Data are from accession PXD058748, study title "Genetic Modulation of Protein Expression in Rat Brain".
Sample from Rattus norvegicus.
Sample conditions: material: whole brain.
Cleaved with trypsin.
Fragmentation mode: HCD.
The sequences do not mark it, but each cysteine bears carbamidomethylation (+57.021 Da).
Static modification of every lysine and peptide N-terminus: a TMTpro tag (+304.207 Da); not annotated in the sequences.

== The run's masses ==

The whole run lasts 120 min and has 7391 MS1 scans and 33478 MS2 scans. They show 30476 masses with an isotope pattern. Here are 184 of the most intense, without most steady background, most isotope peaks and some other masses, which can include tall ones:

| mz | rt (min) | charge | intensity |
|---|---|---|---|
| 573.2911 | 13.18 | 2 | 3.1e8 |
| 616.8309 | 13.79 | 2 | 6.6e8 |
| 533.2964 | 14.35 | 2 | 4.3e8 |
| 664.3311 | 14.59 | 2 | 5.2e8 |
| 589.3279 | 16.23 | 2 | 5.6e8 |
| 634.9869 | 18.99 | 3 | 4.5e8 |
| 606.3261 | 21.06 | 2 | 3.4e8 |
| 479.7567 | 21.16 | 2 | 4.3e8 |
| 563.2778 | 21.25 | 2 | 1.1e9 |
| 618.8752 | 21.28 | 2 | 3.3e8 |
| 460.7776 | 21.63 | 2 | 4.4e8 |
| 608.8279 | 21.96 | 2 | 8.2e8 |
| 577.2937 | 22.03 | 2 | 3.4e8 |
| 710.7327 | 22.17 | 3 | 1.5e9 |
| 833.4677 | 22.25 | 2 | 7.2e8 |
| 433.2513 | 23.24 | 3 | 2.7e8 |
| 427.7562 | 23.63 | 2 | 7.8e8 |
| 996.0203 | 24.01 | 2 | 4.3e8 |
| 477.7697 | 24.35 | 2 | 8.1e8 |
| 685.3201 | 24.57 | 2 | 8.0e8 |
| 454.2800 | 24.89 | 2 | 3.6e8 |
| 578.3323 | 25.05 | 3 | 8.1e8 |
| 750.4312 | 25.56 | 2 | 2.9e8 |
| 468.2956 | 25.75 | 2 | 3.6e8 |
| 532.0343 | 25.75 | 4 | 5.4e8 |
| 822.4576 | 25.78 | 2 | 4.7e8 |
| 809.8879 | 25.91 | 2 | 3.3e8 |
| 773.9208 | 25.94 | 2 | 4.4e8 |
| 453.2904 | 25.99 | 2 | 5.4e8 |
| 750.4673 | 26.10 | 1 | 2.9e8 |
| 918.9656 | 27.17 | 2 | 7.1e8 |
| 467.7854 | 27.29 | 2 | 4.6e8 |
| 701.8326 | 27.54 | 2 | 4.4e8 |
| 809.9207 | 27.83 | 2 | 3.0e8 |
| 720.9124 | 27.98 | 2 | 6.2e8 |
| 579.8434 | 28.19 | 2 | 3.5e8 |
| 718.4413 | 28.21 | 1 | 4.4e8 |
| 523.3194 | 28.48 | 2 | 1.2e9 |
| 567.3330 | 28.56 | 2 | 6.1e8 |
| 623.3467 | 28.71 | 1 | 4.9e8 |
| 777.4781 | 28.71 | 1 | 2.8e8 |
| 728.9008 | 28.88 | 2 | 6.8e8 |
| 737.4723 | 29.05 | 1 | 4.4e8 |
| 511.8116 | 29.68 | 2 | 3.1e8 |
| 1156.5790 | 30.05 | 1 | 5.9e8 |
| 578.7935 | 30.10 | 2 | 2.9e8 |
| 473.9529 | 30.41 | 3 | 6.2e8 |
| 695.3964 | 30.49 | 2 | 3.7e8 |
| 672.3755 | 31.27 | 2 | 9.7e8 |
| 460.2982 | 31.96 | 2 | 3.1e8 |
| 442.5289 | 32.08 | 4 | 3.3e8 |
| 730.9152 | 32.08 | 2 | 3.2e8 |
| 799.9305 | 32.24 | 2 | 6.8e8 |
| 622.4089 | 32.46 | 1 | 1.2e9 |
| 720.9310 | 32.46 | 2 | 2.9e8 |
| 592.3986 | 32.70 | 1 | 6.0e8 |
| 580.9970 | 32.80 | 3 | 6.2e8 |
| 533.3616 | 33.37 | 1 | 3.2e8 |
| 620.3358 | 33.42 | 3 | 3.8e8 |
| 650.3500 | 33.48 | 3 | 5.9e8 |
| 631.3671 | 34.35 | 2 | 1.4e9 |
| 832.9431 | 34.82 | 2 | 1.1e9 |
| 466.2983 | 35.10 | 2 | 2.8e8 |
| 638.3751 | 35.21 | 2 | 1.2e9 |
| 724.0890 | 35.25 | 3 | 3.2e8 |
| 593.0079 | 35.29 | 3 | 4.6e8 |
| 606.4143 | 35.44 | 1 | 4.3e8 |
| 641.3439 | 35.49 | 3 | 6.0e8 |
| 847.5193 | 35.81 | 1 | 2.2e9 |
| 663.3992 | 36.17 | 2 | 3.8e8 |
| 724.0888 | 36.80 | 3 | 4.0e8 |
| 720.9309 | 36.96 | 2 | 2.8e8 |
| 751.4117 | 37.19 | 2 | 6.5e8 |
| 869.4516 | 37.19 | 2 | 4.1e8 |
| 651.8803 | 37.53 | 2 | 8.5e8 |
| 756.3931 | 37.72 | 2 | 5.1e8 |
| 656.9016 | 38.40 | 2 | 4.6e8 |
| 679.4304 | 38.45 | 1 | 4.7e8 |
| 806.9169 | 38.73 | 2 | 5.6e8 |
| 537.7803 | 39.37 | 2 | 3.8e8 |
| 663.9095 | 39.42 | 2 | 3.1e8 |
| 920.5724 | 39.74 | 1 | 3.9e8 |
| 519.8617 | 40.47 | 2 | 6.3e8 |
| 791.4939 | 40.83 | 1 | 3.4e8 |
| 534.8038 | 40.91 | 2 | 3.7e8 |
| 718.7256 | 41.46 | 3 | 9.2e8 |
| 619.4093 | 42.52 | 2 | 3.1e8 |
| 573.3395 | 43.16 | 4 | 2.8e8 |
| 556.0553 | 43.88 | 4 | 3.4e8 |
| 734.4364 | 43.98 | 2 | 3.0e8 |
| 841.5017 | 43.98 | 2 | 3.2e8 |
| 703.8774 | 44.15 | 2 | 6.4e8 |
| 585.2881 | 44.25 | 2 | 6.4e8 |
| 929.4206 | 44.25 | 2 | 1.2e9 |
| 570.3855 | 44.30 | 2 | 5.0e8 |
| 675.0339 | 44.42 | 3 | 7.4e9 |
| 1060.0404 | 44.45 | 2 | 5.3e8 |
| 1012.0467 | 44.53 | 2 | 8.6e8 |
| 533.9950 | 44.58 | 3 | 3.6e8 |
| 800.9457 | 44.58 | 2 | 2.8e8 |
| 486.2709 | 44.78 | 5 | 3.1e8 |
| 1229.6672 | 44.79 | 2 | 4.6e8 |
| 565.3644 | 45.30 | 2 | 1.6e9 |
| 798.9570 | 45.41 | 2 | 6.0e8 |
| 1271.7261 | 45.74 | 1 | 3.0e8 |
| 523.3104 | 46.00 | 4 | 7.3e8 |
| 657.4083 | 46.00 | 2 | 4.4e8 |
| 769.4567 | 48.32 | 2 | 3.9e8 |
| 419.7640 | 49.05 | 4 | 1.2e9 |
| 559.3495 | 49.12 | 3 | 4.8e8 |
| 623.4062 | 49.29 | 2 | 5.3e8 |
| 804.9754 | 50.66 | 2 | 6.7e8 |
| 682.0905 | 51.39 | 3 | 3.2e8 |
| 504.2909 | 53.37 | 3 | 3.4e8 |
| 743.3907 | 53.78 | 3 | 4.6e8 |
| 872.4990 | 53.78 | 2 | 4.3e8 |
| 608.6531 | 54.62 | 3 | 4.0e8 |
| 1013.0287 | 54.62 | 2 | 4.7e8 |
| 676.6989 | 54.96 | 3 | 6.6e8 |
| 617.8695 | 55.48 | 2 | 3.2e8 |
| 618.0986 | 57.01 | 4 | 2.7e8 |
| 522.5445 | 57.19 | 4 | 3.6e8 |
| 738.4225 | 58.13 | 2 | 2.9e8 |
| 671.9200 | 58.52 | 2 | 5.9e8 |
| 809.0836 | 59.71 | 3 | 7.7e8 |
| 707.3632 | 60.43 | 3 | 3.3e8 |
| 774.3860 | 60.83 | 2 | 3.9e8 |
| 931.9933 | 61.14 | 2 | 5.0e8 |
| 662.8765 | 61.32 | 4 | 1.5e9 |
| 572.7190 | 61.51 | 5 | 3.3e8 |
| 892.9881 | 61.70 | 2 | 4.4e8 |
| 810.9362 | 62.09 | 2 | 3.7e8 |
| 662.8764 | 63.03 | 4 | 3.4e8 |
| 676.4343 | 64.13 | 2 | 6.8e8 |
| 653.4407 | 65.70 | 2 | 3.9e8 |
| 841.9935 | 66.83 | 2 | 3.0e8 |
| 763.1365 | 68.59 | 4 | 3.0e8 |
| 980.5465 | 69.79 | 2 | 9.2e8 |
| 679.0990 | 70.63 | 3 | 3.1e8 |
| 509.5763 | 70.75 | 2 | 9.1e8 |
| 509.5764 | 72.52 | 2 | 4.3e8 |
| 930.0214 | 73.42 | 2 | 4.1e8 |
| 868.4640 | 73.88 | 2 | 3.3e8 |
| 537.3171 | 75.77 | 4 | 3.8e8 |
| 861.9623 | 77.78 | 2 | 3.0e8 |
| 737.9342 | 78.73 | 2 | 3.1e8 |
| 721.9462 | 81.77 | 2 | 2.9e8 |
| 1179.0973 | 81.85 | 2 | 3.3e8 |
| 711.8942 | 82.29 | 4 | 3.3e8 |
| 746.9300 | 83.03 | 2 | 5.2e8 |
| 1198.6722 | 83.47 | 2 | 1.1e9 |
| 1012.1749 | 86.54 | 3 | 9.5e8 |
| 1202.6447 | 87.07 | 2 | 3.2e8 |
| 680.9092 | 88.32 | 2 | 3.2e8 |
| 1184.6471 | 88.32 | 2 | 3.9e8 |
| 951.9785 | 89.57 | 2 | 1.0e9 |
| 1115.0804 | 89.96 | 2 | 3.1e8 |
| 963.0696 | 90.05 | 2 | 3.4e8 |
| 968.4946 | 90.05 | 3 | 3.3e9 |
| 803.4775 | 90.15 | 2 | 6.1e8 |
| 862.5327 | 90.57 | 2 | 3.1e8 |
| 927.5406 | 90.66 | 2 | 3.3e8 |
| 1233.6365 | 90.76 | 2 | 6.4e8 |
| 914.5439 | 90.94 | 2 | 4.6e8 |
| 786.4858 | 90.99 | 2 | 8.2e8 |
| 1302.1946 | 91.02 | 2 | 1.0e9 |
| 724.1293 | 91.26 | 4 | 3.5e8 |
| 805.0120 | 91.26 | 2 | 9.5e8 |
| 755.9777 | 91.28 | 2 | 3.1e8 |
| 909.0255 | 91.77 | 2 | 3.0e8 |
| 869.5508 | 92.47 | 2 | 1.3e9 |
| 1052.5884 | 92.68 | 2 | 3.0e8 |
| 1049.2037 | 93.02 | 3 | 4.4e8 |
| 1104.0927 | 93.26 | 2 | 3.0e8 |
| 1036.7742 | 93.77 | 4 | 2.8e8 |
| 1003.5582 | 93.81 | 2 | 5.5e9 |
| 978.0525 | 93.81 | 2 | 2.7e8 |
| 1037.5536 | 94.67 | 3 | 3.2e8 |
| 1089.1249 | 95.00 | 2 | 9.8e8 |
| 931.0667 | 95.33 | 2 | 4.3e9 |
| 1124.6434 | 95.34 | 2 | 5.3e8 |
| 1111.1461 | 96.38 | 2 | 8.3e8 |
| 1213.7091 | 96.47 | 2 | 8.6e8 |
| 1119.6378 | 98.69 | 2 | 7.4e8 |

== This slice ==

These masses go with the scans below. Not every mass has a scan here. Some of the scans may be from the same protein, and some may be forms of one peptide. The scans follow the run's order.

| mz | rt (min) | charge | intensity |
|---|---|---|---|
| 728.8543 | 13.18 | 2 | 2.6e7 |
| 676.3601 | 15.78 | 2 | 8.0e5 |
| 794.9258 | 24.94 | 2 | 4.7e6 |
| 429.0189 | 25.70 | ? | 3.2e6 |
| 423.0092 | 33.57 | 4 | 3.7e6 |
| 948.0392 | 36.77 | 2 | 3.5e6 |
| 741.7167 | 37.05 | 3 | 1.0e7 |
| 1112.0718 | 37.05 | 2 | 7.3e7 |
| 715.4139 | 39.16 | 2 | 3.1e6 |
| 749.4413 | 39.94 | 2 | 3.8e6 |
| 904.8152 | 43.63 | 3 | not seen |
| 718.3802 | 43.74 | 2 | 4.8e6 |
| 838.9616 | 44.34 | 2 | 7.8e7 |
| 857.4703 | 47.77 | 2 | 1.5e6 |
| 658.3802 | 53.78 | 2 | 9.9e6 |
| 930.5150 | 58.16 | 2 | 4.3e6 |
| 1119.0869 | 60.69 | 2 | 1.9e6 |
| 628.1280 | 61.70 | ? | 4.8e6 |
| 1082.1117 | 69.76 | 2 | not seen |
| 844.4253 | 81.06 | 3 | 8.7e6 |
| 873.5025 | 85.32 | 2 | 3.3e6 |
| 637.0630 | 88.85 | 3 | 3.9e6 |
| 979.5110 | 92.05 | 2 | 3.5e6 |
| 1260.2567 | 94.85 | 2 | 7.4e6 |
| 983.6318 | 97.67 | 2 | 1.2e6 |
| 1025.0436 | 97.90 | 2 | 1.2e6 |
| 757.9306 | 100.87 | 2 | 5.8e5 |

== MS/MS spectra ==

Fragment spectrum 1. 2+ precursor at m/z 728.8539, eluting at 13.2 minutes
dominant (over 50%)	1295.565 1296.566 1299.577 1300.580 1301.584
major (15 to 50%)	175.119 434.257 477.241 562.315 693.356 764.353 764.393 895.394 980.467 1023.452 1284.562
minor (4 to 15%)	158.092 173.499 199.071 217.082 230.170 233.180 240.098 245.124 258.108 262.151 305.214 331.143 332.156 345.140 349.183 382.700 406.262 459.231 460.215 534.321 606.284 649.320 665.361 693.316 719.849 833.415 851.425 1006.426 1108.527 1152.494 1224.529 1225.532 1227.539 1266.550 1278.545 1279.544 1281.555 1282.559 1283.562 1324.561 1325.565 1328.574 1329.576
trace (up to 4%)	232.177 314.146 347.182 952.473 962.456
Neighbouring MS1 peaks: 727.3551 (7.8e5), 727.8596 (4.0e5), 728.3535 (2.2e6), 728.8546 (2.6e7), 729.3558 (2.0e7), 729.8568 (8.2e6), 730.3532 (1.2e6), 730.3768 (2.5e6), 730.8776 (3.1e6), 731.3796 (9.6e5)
Match: EQMASEQSSR (confidence 99%)
Protein: Saccharopine dehydrogenase-like oxidoreductase (Sccpdh, Q6AY30)
Fragment ions: 158.092 = y(1)-NH3, 175.119 = y(1), 199.071 = internal SE-H2O, 217.082 = internal SE, 240.098 = internal EQ-H2O, 245.124 = y(2)-NH3, 258.108 = internal EQ, 262.151 = y(2), 305.214 = whole tag, 331.143 = internal QMA, 332.156 = y(3)-NH3, 345.140 = internal SEQ, 349.183 = y(3), 406.262 = a(1), 434.257 = b(1), 459.231 = y(4)-H2O, 460.215 = y(4)-NH3, 477.241 = y(4), 534.321 = a(2), 562.315 = b(2), 606.284 = y(5), 665.361 = a(3), 693.316 = y(6), 693.356 = b(3), 719.849 = precursor-H2O++, 764.353 = y(7), 764.393 = b(4), 833.415 = b(5)-H2O, 851.425 = b(5), 895.394 = y(8), 952.473 = a(6), 962.456 = b(6)-H2O, 980.467 = b(6), 1006.426 = y(9)-NH3, 1023.452 = y(9), 1108.527 = b(7)

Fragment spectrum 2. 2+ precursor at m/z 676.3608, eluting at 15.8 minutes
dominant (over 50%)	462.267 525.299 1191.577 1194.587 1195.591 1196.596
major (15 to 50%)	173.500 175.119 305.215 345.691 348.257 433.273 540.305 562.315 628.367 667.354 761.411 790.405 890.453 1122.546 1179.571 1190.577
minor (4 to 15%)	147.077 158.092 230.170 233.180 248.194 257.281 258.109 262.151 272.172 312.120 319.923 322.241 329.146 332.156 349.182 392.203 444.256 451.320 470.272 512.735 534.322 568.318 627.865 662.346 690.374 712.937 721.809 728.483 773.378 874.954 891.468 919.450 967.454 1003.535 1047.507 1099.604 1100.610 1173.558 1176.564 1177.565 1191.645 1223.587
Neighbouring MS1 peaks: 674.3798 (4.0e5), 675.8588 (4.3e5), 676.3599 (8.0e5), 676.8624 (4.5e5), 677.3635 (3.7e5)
Match: QEQAELSSR (confidence 99%)
Protein: Family with sequence similarity 217, member B (Fam217b, D3ZSF0)
Fragment ions: 158.092 = y(1)-NH3, 175.119 = y(1), 262.151 = y(2), 305.215 = whole tag, 329.146 = internal EQA, 332.156 = y(3)-NH3, 349.182 = y(3), 433.273 = b(1), 444.256 = y(4)-H2O, 462.267 = y(4), 534.322 = a(2), 562.315 = b(2), 662.346 = y(6), 667.354 = precursor-H2O++, 690.374 = b(3), 761.411 = b(4), 773.378 = y(7)-NH3, 790.405 = y(7), 890.453 = b(5), 919.450 = y(8), 1003.535 = b(6)

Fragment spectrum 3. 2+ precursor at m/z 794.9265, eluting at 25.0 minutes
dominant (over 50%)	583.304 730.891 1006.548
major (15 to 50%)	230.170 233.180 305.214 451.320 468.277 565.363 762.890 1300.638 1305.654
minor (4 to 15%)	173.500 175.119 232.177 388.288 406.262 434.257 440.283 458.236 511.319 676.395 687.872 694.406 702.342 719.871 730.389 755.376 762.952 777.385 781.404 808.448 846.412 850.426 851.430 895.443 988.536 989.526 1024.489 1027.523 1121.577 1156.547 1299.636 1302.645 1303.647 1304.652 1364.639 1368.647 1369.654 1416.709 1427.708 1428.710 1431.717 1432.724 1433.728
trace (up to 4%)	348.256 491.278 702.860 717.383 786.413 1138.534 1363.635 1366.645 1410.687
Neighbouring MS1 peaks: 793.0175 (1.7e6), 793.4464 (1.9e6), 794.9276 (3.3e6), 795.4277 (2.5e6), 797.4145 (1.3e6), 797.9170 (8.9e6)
Match: YDPTNENK (confidence 99%)
Protein: Neuroendocrine convertase 1 (Pcsk1, P28840)
Fragment ions: 305.214 = whole tag, 440.283 = a(1), 451.320 = y(1), 468.277 = b(1), 565.363 = y(2), 583.304 = b(2), 676.395 = y(3)-H2O, 694.406 = y(3), 781.404 = b(4), 786.413 = precursor-NH3++, 808.448 = y(4), 895.443 = b(5), 988.536 = y(6)-H2O, 989.526 = y(6)-NH3, 1006.548 = y(6), 1024.489 = b(6), 1121.577 = y(7), 1138.534 = b(7)

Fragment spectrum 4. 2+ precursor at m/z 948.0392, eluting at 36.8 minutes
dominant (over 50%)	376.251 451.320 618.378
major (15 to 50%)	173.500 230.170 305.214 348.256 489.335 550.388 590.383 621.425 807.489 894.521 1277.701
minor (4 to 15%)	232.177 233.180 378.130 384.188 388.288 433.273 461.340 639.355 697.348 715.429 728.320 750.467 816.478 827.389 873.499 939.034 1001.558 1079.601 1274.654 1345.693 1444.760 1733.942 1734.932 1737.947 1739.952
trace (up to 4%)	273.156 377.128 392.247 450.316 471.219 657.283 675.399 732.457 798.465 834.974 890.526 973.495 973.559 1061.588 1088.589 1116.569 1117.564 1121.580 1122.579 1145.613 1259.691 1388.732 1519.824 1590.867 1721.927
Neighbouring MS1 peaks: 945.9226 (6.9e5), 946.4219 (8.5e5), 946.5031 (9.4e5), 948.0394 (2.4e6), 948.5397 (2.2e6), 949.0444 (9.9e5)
Match: ALEPTGQSGEAVK (confidence 99%)
Protein: Negative elongation factor complex member B (Nelfb, D4ACV0)
Fragment ions: 305.214 = whole tag, 348.256 = a(1), 376.251 = b(1), 384.188 = internal PTGQ, 451.320 = y(1), 461.340 = a(2), 471.219 = internal PTGQS, 489.335 = b(2), 550.388 = y(2), 590.383 = a(3), 618.378 = b(3), 621.425 = y(3), 639.355 = y(10)++, 715.429 = b(4), 732.457 = y(4)-H2O, 750.467 = y(4), 798.465 = b(5)-H2O, 807.489 = y(5), 816.478 = b(5), 873.499 = b(6), 894.521 = y(6), 939.034 = precursor-H2O++, 973.559 = a(7), 1001.558 = b(7), 1061.588 = y(8)-H2O, 1079.601 = y(8), 1088.589 = b(8), 1145.613 = b(9), 1259.691 = y(10)-H2O, 1274.654 = b(10), 1277.701 = y(10), 1345.693 = b(11), 1388.732 = y(11)-H2O, 1444.760 = b(12), 1519.824 = y(12)

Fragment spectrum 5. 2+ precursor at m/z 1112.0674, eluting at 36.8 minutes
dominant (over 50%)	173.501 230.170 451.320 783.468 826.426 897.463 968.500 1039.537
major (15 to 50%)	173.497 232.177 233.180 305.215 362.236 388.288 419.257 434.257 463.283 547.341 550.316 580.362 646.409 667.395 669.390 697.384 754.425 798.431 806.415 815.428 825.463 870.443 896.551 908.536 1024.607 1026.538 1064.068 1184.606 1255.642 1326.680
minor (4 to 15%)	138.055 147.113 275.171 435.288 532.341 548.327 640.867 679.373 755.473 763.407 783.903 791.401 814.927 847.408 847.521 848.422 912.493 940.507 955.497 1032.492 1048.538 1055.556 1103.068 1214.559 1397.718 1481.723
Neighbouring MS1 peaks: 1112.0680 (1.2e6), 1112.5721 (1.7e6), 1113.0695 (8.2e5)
Match: GTSFEAAAASGGSASSEK (confidence 99%)
Protein: Electron transfer flavoprotein subunit alpha, mitochondrial (Etfa, P13803)
Fragment ions: 305.215 = whole tag, 362.236 = b(1), 435.288 = a(2), 451.320 = y(1), 463.283 = b(2), 550.316 = b(3), 580.362 = y(2), 667.395 = y(3), 669.390 = a(4), 679.373 = b(4)-H2O, 697.384 = b(4), 754.425 = y(4), 798.431 = a(5), 825.463 = y(5), 826.426 = b(5), 897.463 = b(6), 912.493 = y(6), 940.507 = a(7), 968.500 = b(7), 1026.538 = y(8), 1039.537 = b(8), 1103.068 = precursor-H2O++, 1184.606 = y(10), 1255.642 = y(11), 1326.680 = y(12), 1397.718 = y(13)

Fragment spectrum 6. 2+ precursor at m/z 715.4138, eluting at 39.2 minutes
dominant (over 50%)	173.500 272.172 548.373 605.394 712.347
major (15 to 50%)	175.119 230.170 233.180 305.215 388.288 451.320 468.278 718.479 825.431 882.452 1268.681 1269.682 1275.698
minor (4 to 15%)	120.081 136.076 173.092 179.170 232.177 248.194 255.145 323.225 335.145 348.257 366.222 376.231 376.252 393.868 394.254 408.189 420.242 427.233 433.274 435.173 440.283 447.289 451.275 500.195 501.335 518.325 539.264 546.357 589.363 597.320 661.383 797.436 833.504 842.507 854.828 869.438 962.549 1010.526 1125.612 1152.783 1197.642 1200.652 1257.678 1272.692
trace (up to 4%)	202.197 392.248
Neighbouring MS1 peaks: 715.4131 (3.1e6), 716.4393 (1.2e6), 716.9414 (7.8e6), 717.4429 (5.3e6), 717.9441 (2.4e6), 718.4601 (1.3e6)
Match: YEDIGPK (confidence 99%)
Protein: Calmegin (Clgn, D3ZFS2)
Fragment ions: 136.076 = Imm-Y, 305.215 = whole tag, 440.283 = a(1), 451.320 = y(1), 468.278 = b(1), 548.373 = y(2), 597.320 = b(2), 605.394 = y(3), 712.347 = b(3), 718.479 = y(4), 797.436 = a(4), 825.431 = b(4), 833.504 = y(5), 882.452 = b(5), 962.549 = y(6)

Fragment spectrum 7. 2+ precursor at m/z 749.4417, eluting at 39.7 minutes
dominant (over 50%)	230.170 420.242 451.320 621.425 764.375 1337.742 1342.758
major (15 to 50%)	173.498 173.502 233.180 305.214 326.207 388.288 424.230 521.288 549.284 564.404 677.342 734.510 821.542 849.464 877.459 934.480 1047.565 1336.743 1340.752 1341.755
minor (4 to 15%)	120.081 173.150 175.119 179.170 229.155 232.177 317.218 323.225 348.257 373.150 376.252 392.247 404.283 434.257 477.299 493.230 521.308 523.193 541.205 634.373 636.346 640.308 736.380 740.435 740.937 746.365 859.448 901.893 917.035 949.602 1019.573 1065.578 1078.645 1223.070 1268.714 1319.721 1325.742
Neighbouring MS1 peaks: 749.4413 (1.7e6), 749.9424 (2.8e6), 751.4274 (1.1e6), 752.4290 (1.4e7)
Match: DEQSIGLK (confidence 99%)
Protein: Receptor-type tyrosine-protein phosphatase F (Ptprf, Q64604)
Fragment ions: 305.214 = whole tag, 392.247 = a(1), 420.242 = b(1), 451.320 = y(1), 521.288 = a(2), 549.284 = b(2), 564.404 = y(2), 621.425 = y(3), 677.342 = b(3), 734.510 = y(4), 736.380 = a(4), 740.435 = precursor-H2O++, 740.937 = precursor-H2O++ iso1, 746.365 = b(4)-H2O, 764.375 = b(4), 821.542 = y(5), 849.464 = a(5), 859.448 = b(5)-H2O, 877.459 = b(5), 934.480 = b(6), 949.602 = y(6), 1019.573 = a(7), 1047.565 = b(7), 1078.645 = y(7)

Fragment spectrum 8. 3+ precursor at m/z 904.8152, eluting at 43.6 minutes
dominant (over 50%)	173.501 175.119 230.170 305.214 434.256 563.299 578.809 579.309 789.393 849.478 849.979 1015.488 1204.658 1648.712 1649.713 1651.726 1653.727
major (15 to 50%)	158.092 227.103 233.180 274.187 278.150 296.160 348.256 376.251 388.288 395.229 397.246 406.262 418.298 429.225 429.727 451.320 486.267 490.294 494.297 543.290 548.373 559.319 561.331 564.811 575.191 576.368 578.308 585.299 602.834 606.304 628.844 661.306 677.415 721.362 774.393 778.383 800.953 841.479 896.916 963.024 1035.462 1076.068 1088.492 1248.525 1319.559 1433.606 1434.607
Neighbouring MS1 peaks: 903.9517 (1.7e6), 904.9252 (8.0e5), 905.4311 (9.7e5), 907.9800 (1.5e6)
Match: EEPEPEPPTVVPQADEGRK (confidence 90%)
Protein: Nonsense-mediated mRNA decay factor (Smg5, E9PU03)
Fragment ions: 278.150 = internal PPT-H2O, 296.160 = internal PPT, 305.214 = whole tag, 395.229 = internal PPTV, 397.246 = y(4)++, 406.262 = a(1), 434.256 = b(1), 451.320 = y(1), 494.297 = internal PPTVV, 563.299 = b(2), 602.834 = y(8)++, 789.393 = b(4), 800.953 = y(12)++, 849.478 = y(13)++, 849.979 = y(13)++ iso1, 1015.488 = b(6), 1204.658 = y(8)

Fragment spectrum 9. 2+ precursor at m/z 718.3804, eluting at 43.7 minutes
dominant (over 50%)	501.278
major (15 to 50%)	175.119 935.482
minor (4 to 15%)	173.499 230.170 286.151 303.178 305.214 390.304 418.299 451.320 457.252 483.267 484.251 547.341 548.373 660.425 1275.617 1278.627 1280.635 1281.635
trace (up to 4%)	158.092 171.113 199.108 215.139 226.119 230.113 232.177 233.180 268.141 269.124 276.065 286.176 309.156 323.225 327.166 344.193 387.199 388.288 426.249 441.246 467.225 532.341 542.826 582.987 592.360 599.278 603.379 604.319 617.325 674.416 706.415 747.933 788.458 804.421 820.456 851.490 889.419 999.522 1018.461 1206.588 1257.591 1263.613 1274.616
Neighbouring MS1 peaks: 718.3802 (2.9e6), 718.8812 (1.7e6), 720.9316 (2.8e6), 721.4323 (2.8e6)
Match: LELCDPTQR (confidence 99%)
Protein: Solute carrier family 22 member 17 (Slc22a17, Q9P290)
Fragment ions: 158.092 = y(1)-NH3, 171.113 = internal PT-CO, 175.119 = y(1), 199.108 = internal PT, 230.113 = internal TQ, 276.065 = internal CD, 286.151 = y(2)-NH3, 303.178 = y(2), 305.214 = whole tag, 309.156 = internal PTQ-H2O, 327.166 = internal PTQ, 387.199 = y(3)-NH3, 390.304 = a(1), 418.299 = b(1), 483.267 = y(4)-H2O, 484.251 = y(4)-NH3, 501.278 = y(4), 547.341 = b(2), 599.278 = y(5)-NH3, 660.425 = b(3), 820.456 = b(4), 889.419 = y(7), 935.482 = b(5), 1018.461 = y(8)

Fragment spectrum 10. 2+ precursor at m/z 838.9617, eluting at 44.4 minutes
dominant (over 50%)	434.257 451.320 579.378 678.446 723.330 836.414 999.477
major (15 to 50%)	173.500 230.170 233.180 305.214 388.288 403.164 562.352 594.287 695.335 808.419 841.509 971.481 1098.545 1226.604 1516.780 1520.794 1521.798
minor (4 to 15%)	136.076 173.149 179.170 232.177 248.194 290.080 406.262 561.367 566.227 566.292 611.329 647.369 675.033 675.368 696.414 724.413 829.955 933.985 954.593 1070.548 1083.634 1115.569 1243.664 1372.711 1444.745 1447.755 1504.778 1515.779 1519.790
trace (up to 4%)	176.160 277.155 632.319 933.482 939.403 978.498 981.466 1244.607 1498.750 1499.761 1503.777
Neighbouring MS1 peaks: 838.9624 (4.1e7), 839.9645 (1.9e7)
Match: ECELYVQK (confidence 99%)
Protein: cAMP-dependent protein kinase type I-alpha regulatory subunit (Prkar1a, P09456)
Fragment ions: 136.076 = Imm-Y, 277.155 = internal LY, 290.080 = internal CE, 305.214 = whole tag, 403.164 = internal CEL, 406.262 = a(1), 434.257 = b(1), 451.320 = y(1), 561.367 = y(2)-H2O, 562.352 = y(2)-NH3, 566.227 = internal CELY, 566.292 = a(2), 579.378 = y(2), 594.287 = b(2), 678.446 = y(3), 695.335 = a(3), 723.330 = b(3), 808.419 = a(4), 829.955 = precursor-H2O++, 836.414 = b(4), 841.509 = y(4), 954.593 = y(5), 971.481 = a(5), 981.466 = b(5)-H2O, 999.477 = b(5), 1070.548 = a(6), 1083.634 = y(6), 1098.545 = b(6), 1226.604 = b(7), 1243.664 = y(7)

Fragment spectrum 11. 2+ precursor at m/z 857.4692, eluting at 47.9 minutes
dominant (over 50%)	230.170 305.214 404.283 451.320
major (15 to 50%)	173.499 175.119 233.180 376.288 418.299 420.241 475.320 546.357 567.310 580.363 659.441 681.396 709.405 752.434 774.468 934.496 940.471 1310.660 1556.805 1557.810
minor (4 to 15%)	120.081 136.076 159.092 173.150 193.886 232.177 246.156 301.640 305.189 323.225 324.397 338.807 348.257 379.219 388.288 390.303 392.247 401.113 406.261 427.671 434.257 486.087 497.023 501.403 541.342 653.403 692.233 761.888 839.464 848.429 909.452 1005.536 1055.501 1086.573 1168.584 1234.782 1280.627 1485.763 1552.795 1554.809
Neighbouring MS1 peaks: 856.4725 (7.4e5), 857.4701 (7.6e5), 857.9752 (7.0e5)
Match: VAALDCAEEK (confidence 99%)
Protein: Sulfhydryl oxidase (Qsox2, D3ZP13)
Fragment ions: 305.214 = whole tag, 376.288 = a(1), 404.283 = b(1), 451.320 = y(1), 475.320 = b(2), 546.357 = b(3), 580.363 = y(2), 659.441 = b(4), 709.405 = y(3), 774.468 = b(5), 934.496 = b(6), 940.471 = y(5), 1005.536 = b(7), 1055.501 = y(6), 1168.584 = y(7), 1310.660 = y(9)

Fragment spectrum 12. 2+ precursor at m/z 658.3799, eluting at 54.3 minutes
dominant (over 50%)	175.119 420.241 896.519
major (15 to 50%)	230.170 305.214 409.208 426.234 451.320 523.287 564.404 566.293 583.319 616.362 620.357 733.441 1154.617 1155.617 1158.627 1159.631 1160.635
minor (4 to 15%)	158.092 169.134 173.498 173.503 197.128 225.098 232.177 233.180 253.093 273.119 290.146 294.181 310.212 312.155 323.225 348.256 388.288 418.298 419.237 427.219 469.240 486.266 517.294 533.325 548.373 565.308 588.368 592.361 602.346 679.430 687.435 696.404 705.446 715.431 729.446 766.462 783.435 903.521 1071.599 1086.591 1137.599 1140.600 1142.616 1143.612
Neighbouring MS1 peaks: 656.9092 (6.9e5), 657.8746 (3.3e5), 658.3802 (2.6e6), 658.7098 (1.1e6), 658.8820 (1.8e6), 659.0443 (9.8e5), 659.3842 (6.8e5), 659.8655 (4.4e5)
Match: DLSLPPVDR (confidence 99%)
Protein: Aminopeptidase (Npepps, F1M9V7)
Fragment ions: 158.092 = y(1)-NH3, 169.134 = internal PV-CO, 175.119 = y(1), 197.128 = internal PV, 273.119 = y(2)-NH3, 290.146 = y(2), 294.181 = internal PPV, 305.214 = whole tag, 312.155 = internal PVD, 409.208 = internal PPVD, 420.241 = b(1), 469.240 = y(4)-NH3, 486.266 = y(4), 533.325 = b(2), 565.308 = y(5)-H2O, 566.293 = y(5)-NH3, 583.319 = y(5), 592.361 = a(3), 602.346 = b(3)-H2O, 620.357 = b(3), 696.404 = y(6), 705.446 = a(4), 715.431 = b(4)-H2O, 733.441 = b(4), 783.435 = y(7), 896.519 = y(8)

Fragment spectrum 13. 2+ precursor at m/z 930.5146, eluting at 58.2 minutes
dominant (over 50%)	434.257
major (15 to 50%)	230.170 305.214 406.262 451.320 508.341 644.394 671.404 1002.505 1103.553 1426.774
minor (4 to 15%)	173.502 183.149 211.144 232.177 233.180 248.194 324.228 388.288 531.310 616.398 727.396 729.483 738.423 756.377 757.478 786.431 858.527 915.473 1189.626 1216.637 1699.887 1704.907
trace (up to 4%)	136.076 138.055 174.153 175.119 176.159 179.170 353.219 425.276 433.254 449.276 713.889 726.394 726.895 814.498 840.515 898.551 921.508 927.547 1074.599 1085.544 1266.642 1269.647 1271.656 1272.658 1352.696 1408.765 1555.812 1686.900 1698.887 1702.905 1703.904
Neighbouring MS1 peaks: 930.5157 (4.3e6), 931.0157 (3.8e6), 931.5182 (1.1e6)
Match: EPLLTSEDYGK (confidence 99%)
Protein: Spectrin alpha chain, erythrocytic 1 (Spta1, D4A678)
Fragment ions: 136.076 = Imm-Y, 183.149 = internal PL-CO, 211.144 = internal PL, 305.214 = whole tag, 324.228 = internal PLL, 406.262 = a(1), 425.276 = internal PLLT, 434.257 = b(1), 451.320 = y(1), 508.341 = y(2), 531.310 = b(2), 616.398 = a(3), 644.394 = b(3), 671.404 = y(3), 713.889 = y(10)++, 729.483 = a(4), 757.478 = b(4), 786.431 = y(4), 840.515 = b(5)-H2O, 858.527 = b(5), 915.473 = y(5), 921.508 = precursor-H2O++, 927.547 = b(6)-H2O, 1002.505 = y(6), 1074.599 = b(7), 1085.544 = y(7)-H2O, 1103.553 = y(7), 1189.626 = b(8), 1216.637 = y(8), 1352.696 = b(9), 1408.765 = y(10)-H2O, 1426.774 = y(10)

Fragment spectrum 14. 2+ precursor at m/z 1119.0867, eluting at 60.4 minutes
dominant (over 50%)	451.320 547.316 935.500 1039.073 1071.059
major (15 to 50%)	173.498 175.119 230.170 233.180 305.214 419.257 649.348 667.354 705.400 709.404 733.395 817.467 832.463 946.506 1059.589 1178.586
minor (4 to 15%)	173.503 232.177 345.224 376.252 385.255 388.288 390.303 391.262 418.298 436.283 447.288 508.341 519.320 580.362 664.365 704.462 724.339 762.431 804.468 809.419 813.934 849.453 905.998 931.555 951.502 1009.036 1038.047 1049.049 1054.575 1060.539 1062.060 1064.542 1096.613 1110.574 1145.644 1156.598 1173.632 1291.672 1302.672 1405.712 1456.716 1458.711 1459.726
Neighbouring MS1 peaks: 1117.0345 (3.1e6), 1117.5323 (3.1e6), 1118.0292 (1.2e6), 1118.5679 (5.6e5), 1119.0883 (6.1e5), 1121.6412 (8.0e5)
Match: NQWVNLNEPEEEK (confidence 99%)
Protein: Protein transport protein sec16 (Sec16a, A0A8I5ZTA3)
Fragment ions: 305.214 = whole tag, 391.262 = a(1), 419.257 = b(1), 451.320 = y(1), 519.320 = a(2), 547.316 = b(2), 580.362 = y(2), 705.400 = a(3), 709.404 = y(3), 733.395 = b(3), 804.468 = a(4), 832.463 = b(4), 935.500 = y(5), 946.506 = b(5), 1059.589 = b(6), 1064.542 = y(6), 1110.574 = precursor-NH3++, 1145.644 = a(7), 1156.598 = b(7)-NH3, 1173.632 = b(7), 1178.586 = y(7), 1291.672 = y(8), 1302.672 = b(8), 1405.712 = y(9)

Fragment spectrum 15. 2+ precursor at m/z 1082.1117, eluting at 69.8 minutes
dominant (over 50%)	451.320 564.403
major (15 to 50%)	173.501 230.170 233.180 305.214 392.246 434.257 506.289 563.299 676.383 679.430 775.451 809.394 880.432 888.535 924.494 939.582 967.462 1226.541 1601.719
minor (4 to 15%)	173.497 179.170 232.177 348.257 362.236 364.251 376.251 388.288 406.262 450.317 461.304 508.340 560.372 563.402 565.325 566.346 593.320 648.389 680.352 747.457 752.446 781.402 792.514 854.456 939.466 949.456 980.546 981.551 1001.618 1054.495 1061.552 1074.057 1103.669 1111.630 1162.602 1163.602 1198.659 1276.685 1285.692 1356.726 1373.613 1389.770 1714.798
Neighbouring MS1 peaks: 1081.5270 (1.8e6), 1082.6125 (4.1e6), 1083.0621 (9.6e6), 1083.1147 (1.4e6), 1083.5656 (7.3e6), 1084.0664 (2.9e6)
Match: EEIVLLTHGDSVDK (confidence 99%)
Protein: GMP synthase [glutamine-hydrolyzing] (Gmps, Q4V7C6)
Fragment ions: 305.214 = whole tag, 406.262 = a(1), 434.257 = b(1), 451.320 = y(1), 563.299 = b(2), 566.346 = y(2), 648.389 = a(3), 676.383 = b(3), 747.457 = a(4), 752.446 = y(4), 775.451 = b(4), 888.535 = b(5), 924.494 = y(6), 1001.618 = b(6), 1061.552 = y(7), 1162.602 = y(8), 1163.602 = y(8) iso1
Another precursor seems to contribute: SNSSEASSGDFLDLK, 2+, precursor 1083.06. Ions: 506.289 = b(2), 564.403 = y(2), 593.320 = b(3), 679.430 = y(3), 680.352 = b(4), 792.514 = y(4), 809.394 = b(5), 880.432 = b(6), 939.582 = y(5), 967.462 = b(7), 1054.495 = b(8), 1111.630 = y(7), 1198.659 = y(8), 1226.541 = b(10), 1285.692 = y(9), 1356.726 = y(10), 1373.613 = b(11), 1601.719 = b(13), 1714.798 = b(14)

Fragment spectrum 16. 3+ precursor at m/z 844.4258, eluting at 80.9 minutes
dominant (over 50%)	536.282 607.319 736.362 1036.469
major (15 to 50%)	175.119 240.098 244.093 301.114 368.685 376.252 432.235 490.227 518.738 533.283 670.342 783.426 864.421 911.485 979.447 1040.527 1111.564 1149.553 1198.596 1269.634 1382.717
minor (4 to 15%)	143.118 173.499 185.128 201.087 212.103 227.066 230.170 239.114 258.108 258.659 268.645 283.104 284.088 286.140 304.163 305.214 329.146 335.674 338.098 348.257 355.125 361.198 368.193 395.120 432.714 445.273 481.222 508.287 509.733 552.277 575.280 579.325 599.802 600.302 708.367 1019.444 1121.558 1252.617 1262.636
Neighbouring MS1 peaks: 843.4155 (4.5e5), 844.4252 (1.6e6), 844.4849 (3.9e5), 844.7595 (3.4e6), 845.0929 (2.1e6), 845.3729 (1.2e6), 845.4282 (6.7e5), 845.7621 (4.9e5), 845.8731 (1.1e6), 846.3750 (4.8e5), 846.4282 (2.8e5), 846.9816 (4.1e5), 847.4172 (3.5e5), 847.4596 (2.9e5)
Match: ACAEQDGILASAEQLHTAWR (confidence 99%)
Protein: Hyaluronan and proteoglycan link protein 4 (Hapln4, A0ABK0LGA2)
Fragment ions: 175.119 = y(1), 185.128 = internal LA, 201.087 = internal AE, 239.114 = internal HT, 240.098 = internal EQ-H2O, 244.093 = internal QD, 258.108 = internal EQ, 286.140 = internal DGI, 301.114 = internal QDG, 305.214 = whole tag, 329.146 = internal AEQ, 335.674 = y(5)++, 348.257 = a(1), 361.198 = y(2), 376.252 = b(1), 432.235 = y(3), 508.287 = a(2), 533.283 = y(4), 536.282 = b(2), 579.325 = a(3), 599.802 = y(10)++, 600.302 = y(10)++ iso1, 607.319 = b(3), 670.342 = y(5), 708.367 = a(4), 736.362 = b(4), 783.426 = y(6), 864.421 = b(5), 911.485 = y(7), 979.447 = b(6), 1019.444 = b(7)-NH3, 1036.469 = b(7), 1040.527 = y(8), 1111.564 = y(9), 1121.558 = a(8), 1149.553 = b(8), 1198.596 = y(10), 1252.617 = y(11)-NH3, 1262.636 = b(9), 1269.634 = y(11), 1382.717 = y(12)

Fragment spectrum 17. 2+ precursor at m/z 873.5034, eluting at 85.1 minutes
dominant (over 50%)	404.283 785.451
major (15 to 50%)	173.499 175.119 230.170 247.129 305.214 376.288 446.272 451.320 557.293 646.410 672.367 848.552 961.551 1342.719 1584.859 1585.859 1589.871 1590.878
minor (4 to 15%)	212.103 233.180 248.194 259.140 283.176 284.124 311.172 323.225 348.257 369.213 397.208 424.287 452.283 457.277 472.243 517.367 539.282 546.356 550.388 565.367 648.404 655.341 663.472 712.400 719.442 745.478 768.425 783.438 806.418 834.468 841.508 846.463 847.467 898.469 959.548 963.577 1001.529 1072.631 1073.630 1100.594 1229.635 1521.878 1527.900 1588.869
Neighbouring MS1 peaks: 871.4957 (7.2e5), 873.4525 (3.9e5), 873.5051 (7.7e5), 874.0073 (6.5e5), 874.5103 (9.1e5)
Match: VLEVTDLPEGITR (confidence 99%)
Protein: R3H domain containing 2 (R3hdm2, A0A0G2K4E8)
Fragment ions: 175.119 = y(1), 259.140 = y(2)-NH3, 284.124 = internal PEG, 305.214 = whole tag, 376.288 = a(1), 397.208 = internal LPEG, 404.283 = b(1), 446.272 = y(4), 517.367 = b(2), 646.410 = b(3), 655.341 = y(6)-NH3, 672.367 = y(6), 745.478 = b(4), 768.425 = y(7)-NH3, 785.451 = y(7), 961.551 = b(6), 1001.529 = y(9), 1100.594 = y(10), 1229.635 = y(11), 1342.719 = y(12)

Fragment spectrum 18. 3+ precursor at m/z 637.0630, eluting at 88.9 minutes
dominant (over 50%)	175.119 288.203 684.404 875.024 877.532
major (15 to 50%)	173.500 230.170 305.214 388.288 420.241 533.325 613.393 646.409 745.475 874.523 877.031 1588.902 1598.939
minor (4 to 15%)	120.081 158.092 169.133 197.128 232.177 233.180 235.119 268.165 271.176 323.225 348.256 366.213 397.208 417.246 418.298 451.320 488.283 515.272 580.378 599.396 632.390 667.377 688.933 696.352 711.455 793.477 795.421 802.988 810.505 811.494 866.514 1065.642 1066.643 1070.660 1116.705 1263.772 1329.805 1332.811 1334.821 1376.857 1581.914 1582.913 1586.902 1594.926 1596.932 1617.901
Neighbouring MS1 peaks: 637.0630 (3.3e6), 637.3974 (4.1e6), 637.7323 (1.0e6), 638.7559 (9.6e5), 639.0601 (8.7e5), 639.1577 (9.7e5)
Match: DLLFKPVAELR (confidence 99%)
Protein: ATP-dependent 6-phosphofructokinase, platelet type (Pfkp, P47860)
Fragment ions: 120.081 = Imm-F, 158.092 = y(1)-NH3, 169.133 = internal PV-CO, 175.119 = y(1), 197.128 = internal PV, 268.165 = internal PVA, 271.176 = y(2)-NH3, 288.203 = y(2), 305.214 = whole tag, 397.208 = internal PVAE, 417.246 = y(3), 420.241 = b(1), 488.283 = y(4), 533.325 = b(2), 580.378 = internal FK, 613.393 = b(5)++, 632.390 = y(8)++, 646.409 = b(3), 667.377 = y(6)-NH3, 684.404 = y(6), 688.933 = y(9)++, 711.455 = b(7)++, 745.475 = y(10)++, 793.477 = b(4), 802.988 = b(9)-NH3++, 811.494 = b(9)++, 1116.705 = y(7), 1263.772 = y(8), 1376.857 = y(9)

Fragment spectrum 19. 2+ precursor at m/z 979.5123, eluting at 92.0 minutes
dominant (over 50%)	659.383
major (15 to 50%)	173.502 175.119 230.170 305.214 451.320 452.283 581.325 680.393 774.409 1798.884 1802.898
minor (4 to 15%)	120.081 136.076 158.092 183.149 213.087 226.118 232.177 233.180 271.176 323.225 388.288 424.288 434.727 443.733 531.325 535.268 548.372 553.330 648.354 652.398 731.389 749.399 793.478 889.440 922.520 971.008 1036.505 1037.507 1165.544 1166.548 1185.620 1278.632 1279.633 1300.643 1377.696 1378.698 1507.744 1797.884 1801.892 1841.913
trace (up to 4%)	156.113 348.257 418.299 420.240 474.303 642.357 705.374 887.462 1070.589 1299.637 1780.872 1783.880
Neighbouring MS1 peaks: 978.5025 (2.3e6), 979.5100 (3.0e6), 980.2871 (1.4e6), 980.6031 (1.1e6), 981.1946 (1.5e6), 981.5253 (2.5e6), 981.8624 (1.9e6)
Match: FEVIEFDDGAGSVLR (confidence 99%)
Protein: Receptor-type tyrosine-protein phosphatase F (Ptprf, Q64604)
Fragment ions: 120.081 = Imm-F, 158.092 = y(1)-NH3, 175.119 = y(1), 271.176 = y(2)-NH3, 305.214 = whole tag, 424.288 = a(1), 452.283 = b(1), 474.303 = y(4), 531.325 = y(5), 553.330 = a(2), 581.325 = b(2), 642.357 = y(7)-NH3, 652.398 = a(3), 659.383 = y(7), 680.393 = b(3), 774.409 = y(8), 793.478 = b(4), 889.440 = y(9), 922.520 = b(5), 971.008 = precursor-NH3++, 1036.505 = y(10), 1037.507 = y(10) iso1, 1165.544 = y(11), 1278.632 = y(12), 1299.637 = b(8), 1377.696 = y(13)

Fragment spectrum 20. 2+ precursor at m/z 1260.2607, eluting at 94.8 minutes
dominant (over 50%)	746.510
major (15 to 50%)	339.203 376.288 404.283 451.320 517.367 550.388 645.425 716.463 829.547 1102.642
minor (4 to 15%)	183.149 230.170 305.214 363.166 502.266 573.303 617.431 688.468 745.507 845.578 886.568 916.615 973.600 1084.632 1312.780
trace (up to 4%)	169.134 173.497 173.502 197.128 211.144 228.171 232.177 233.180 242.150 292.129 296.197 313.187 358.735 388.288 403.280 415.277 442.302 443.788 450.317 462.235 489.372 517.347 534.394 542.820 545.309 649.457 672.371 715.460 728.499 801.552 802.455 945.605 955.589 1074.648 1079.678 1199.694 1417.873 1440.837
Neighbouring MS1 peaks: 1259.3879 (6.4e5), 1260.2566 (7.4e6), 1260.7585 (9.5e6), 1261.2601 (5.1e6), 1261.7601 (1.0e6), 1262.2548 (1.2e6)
Match: VLQALGSEPIQYAVPVVK (confidence 99%)
Protein: Unconventional myosin-Ic (Myo1c, Q63355)
Fragment ions: 169.134 = internal VP-CO, 183.149 = internal PI-CO, 197.128 = internal VP, 211.144 = internal PI, 242.150 = internal LQ, 292.129 = internal QY, 296.197 = internal VPV, 305.214 = whole tag, 313.187 = internal LQA, 339.203 = internal PIQ, 363.166 = internal QYA, 376.288 = a(1), 404.283 = b(1), 451.320 = y(1), 462.235 = internal QYAV, 489.372 = a(2), 502.266 = internal PIQY, 517.367 = b(2), 550.388 = y(2), 573.303 = internal PIQYA, 617.431 = a(3), 645.425 = b(3), 649.457 = y(3), 672.371 = internal PIQYAV, 688.468 = a(4), 716.463 = b(4), 728.499 = y(4)-H2O, 746.510 = y(4), 801.552 = a(5), 829.547 = b(5), 845.578 = y(5), 886.568 = b(6), 916.615 = y(6), 945.605 = a(7), 955.589 = b(7)-H2O, 973.600 = b(7), 1074.648 = a(8), 1079.678 = y(7), 1084.632 = b(8)-H2O, 1102.642 = b(8), 1199.694 = b(9), 1312.780 = b(10), 1417.873 = y(10), 1440.837 = b(11)

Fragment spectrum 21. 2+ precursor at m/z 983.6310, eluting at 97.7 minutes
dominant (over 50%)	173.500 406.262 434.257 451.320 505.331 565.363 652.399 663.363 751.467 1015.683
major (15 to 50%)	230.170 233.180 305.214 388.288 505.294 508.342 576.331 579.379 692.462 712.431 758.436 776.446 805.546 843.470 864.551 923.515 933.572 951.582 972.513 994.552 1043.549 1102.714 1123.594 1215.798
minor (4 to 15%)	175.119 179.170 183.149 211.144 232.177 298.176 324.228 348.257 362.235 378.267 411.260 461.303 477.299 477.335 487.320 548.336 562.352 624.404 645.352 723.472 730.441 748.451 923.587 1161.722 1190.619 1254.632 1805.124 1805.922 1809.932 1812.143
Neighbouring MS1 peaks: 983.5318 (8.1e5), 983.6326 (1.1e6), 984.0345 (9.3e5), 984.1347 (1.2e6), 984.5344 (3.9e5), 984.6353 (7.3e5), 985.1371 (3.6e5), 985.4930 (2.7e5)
Match: TVFVLSPILLQK (confidence 99%)
Protein: Peroxisomal ATPase PEX1 (Pex1, D3ZZB2)
Fragment ions: 183.149 = internal PI-CO, 211.144 = internal PI, 298.176 = internal LSP, 305.214 = whole tag, 324.228 = internal PIL, 378.267 = a(1), 406.262 = b(1), 411.260 = internal LSPI, 451.320 = y(1), 477.335 = a(2), 487.320 = b(2)-H2O, 505.331 = b(2), 508.342 = y(6)++, 562.352 = y(2)-NH3, 579.379 = y(2), 624.404 = a(3), 652.399 = b(3), 692.462 = y(3), 723.472 = a(4), 751.467 = b(4), 805.546 = y(4), 864.551 = b(5), 923.587 = a(6), 933.572 = b(6)-H2O, 951.582 = b(6), 1015.683 = y(6), 1102.714 = y(7), 1161.722 = b(8), 1215.798 = y(8)

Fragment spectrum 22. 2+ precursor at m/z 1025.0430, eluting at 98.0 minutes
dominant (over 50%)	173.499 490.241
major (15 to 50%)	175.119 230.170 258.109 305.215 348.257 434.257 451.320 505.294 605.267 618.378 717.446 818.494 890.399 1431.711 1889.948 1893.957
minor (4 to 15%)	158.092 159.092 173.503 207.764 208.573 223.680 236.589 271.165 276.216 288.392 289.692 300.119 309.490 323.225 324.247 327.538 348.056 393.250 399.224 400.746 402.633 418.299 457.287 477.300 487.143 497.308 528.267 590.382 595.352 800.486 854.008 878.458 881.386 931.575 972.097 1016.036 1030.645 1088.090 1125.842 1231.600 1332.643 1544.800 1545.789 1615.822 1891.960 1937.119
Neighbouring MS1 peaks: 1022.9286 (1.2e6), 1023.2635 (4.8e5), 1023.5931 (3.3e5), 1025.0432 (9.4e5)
Match: EAIVTLVELGDDWER (confidence 99%)
Protein: Spectrin alpha chain, erythrocytic 1 (Spta1, D4A678)
Fragment ions: 158.092 = y(1)-NH3, 159.092 = Imm-W, 175.119 = y(1), 305.215 = whole tag, 399.224 = internal VELG, 434.257 = b(1), 477.300 = a(2), 490.241 = y(3), 505.294 = b(2), 590.382 = a(3), 605.267 = y(4), 618.378 = b(3), 717.446 = b(4), 800.486 = b(5)-H2O, 818.494 = b(5), 890.399 = y(7), 931.575 = b(6), 1016.036 = precursor-H2O++, 1030.645 = b(7), 1231.600 = y(10), 1332.643 = y(11), 1431.711 = y(12), 1544.800 = y(13), 1615.822 = y(14)

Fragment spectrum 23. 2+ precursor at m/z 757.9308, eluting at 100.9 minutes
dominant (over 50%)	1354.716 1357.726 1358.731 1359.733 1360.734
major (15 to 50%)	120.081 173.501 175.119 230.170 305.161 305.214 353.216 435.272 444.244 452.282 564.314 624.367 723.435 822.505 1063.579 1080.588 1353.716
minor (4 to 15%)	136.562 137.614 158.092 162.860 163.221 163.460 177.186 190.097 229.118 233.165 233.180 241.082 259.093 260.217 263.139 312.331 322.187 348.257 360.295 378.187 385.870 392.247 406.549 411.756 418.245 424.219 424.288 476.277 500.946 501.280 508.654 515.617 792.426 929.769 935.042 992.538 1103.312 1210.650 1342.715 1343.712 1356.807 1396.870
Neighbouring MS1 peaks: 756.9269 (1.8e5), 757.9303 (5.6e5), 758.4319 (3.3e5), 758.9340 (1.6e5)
Match: FATVVEELFR (confidence 99%)
Protein: Apoptosis regulator Bcl-2 (Bcl2, P49950)
Fragment ions: 120.081 = Imm-F, 158.092 = y(1)-NH3, 175.119 = y(1), 305.161 = y(2)-NH3, 305.214 = whole tag, 322.187 = y(2), 418.245 = y(3)-NH3, 424.288 = a(1), 435.272 = y(3), 452.282 = b(1), 564.314 = y(4), 624.367 = b(3), 723.435 = b(4), 792.426 = y(6), 822.505 = b(5), 992.538 = y(8), 1063.579 = y(9), 1080.588 = b(7)

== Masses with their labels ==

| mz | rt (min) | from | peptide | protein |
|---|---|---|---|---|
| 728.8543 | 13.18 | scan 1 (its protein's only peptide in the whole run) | EQMASEQSSR | Sccpdh (rests on one peptide) |
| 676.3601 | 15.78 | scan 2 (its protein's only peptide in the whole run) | QEQAELSSR | Fam217b (rests on one peptide) |
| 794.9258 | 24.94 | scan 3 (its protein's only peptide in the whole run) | YDPTNENK | Pcsk1 (rests on one peptide) |
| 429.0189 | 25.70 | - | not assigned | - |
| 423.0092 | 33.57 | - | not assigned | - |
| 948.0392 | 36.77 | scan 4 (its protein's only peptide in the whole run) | ALEPTGQSGEAVK | Nelfb (rests on one peptide) |
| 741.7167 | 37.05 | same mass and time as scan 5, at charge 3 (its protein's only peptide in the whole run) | GTSFEAAAASGGSASSEK | Etfa (rests on one peptide) |
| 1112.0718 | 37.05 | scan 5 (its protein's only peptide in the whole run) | GTSFEAAAASGGSASSEK | Etfa (rests on one peptide) |
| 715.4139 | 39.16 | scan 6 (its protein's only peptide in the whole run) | YEDIGPK | Clgn (rests on one peptide) |
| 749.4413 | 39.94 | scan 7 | DEQSIGLK | Ptprf |
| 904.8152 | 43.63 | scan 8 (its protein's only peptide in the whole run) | EEPEPEPPTVVPQADEGRK | Smg5 (rests on one peptide) |
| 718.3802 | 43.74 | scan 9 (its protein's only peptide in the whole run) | LELCDPTQR | Slc22a17 (rests on one peptide) |
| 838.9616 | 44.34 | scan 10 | ECELYVQK | Prkar1a |
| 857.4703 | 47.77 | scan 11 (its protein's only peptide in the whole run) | VAALDCAEEK | Qsox2 (rests on one peptide) |
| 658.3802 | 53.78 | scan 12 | DLSLPPVDR | Npepps |
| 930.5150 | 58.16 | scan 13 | EPLLTSEDYGK | Spta1 |
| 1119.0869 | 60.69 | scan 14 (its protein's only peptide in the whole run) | NQWVNLNEPEEEK | Sec16a (rests on one peptide) |
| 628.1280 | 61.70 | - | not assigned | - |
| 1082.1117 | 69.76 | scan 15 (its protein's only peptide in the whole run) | EEIVLLTHGDSVDK | Gmps (rests on one peptide) |
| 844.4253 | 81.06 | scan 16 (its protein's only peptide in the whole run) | ACAEQDGILASAEQLHTAWR | Hapln4 (rests on one peptide) |
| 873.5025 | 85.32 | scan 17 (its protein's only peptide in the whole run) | VLEVTDLPEGITR | R3hdm2 (rests on one peptide) |
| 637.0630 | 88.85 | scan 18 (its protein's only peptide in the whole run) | DLLFKPVAELR | Pfkp (rests on one peptide) |
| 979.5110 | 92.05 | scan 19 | FEVIEFDDGAGSVLR | Ptprf |
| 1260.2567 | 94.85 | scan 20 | VLQALGSEPIQYAVPVVK | Myo1c |
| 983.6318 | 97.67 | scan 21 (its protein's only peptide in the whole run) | TVFVLSPILLQK | Pex1 (rests on one peptide) |
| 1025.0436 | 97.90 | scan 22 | EAIVTLVELGDDWER | Spta1 |
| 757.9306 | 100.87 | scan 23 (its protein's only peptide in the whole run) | FATVVEELFR | Bcl2 (rests on one peptide) |

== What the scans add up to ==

- Scans 7 and 19: 2 peptides of Receptor-type tyrosine-protein phosphatase F (Ptprf, Q64604). These scans cover residues 78-92 and 1287-1294 of its 1898 residues.
- Scans 13 and 22: 2 peptides of Spectrin alpha chain, erythrocytic 1 (Spta1, D4A678). These scans cover residues 176-190 and 282-292 of its 2415 residues.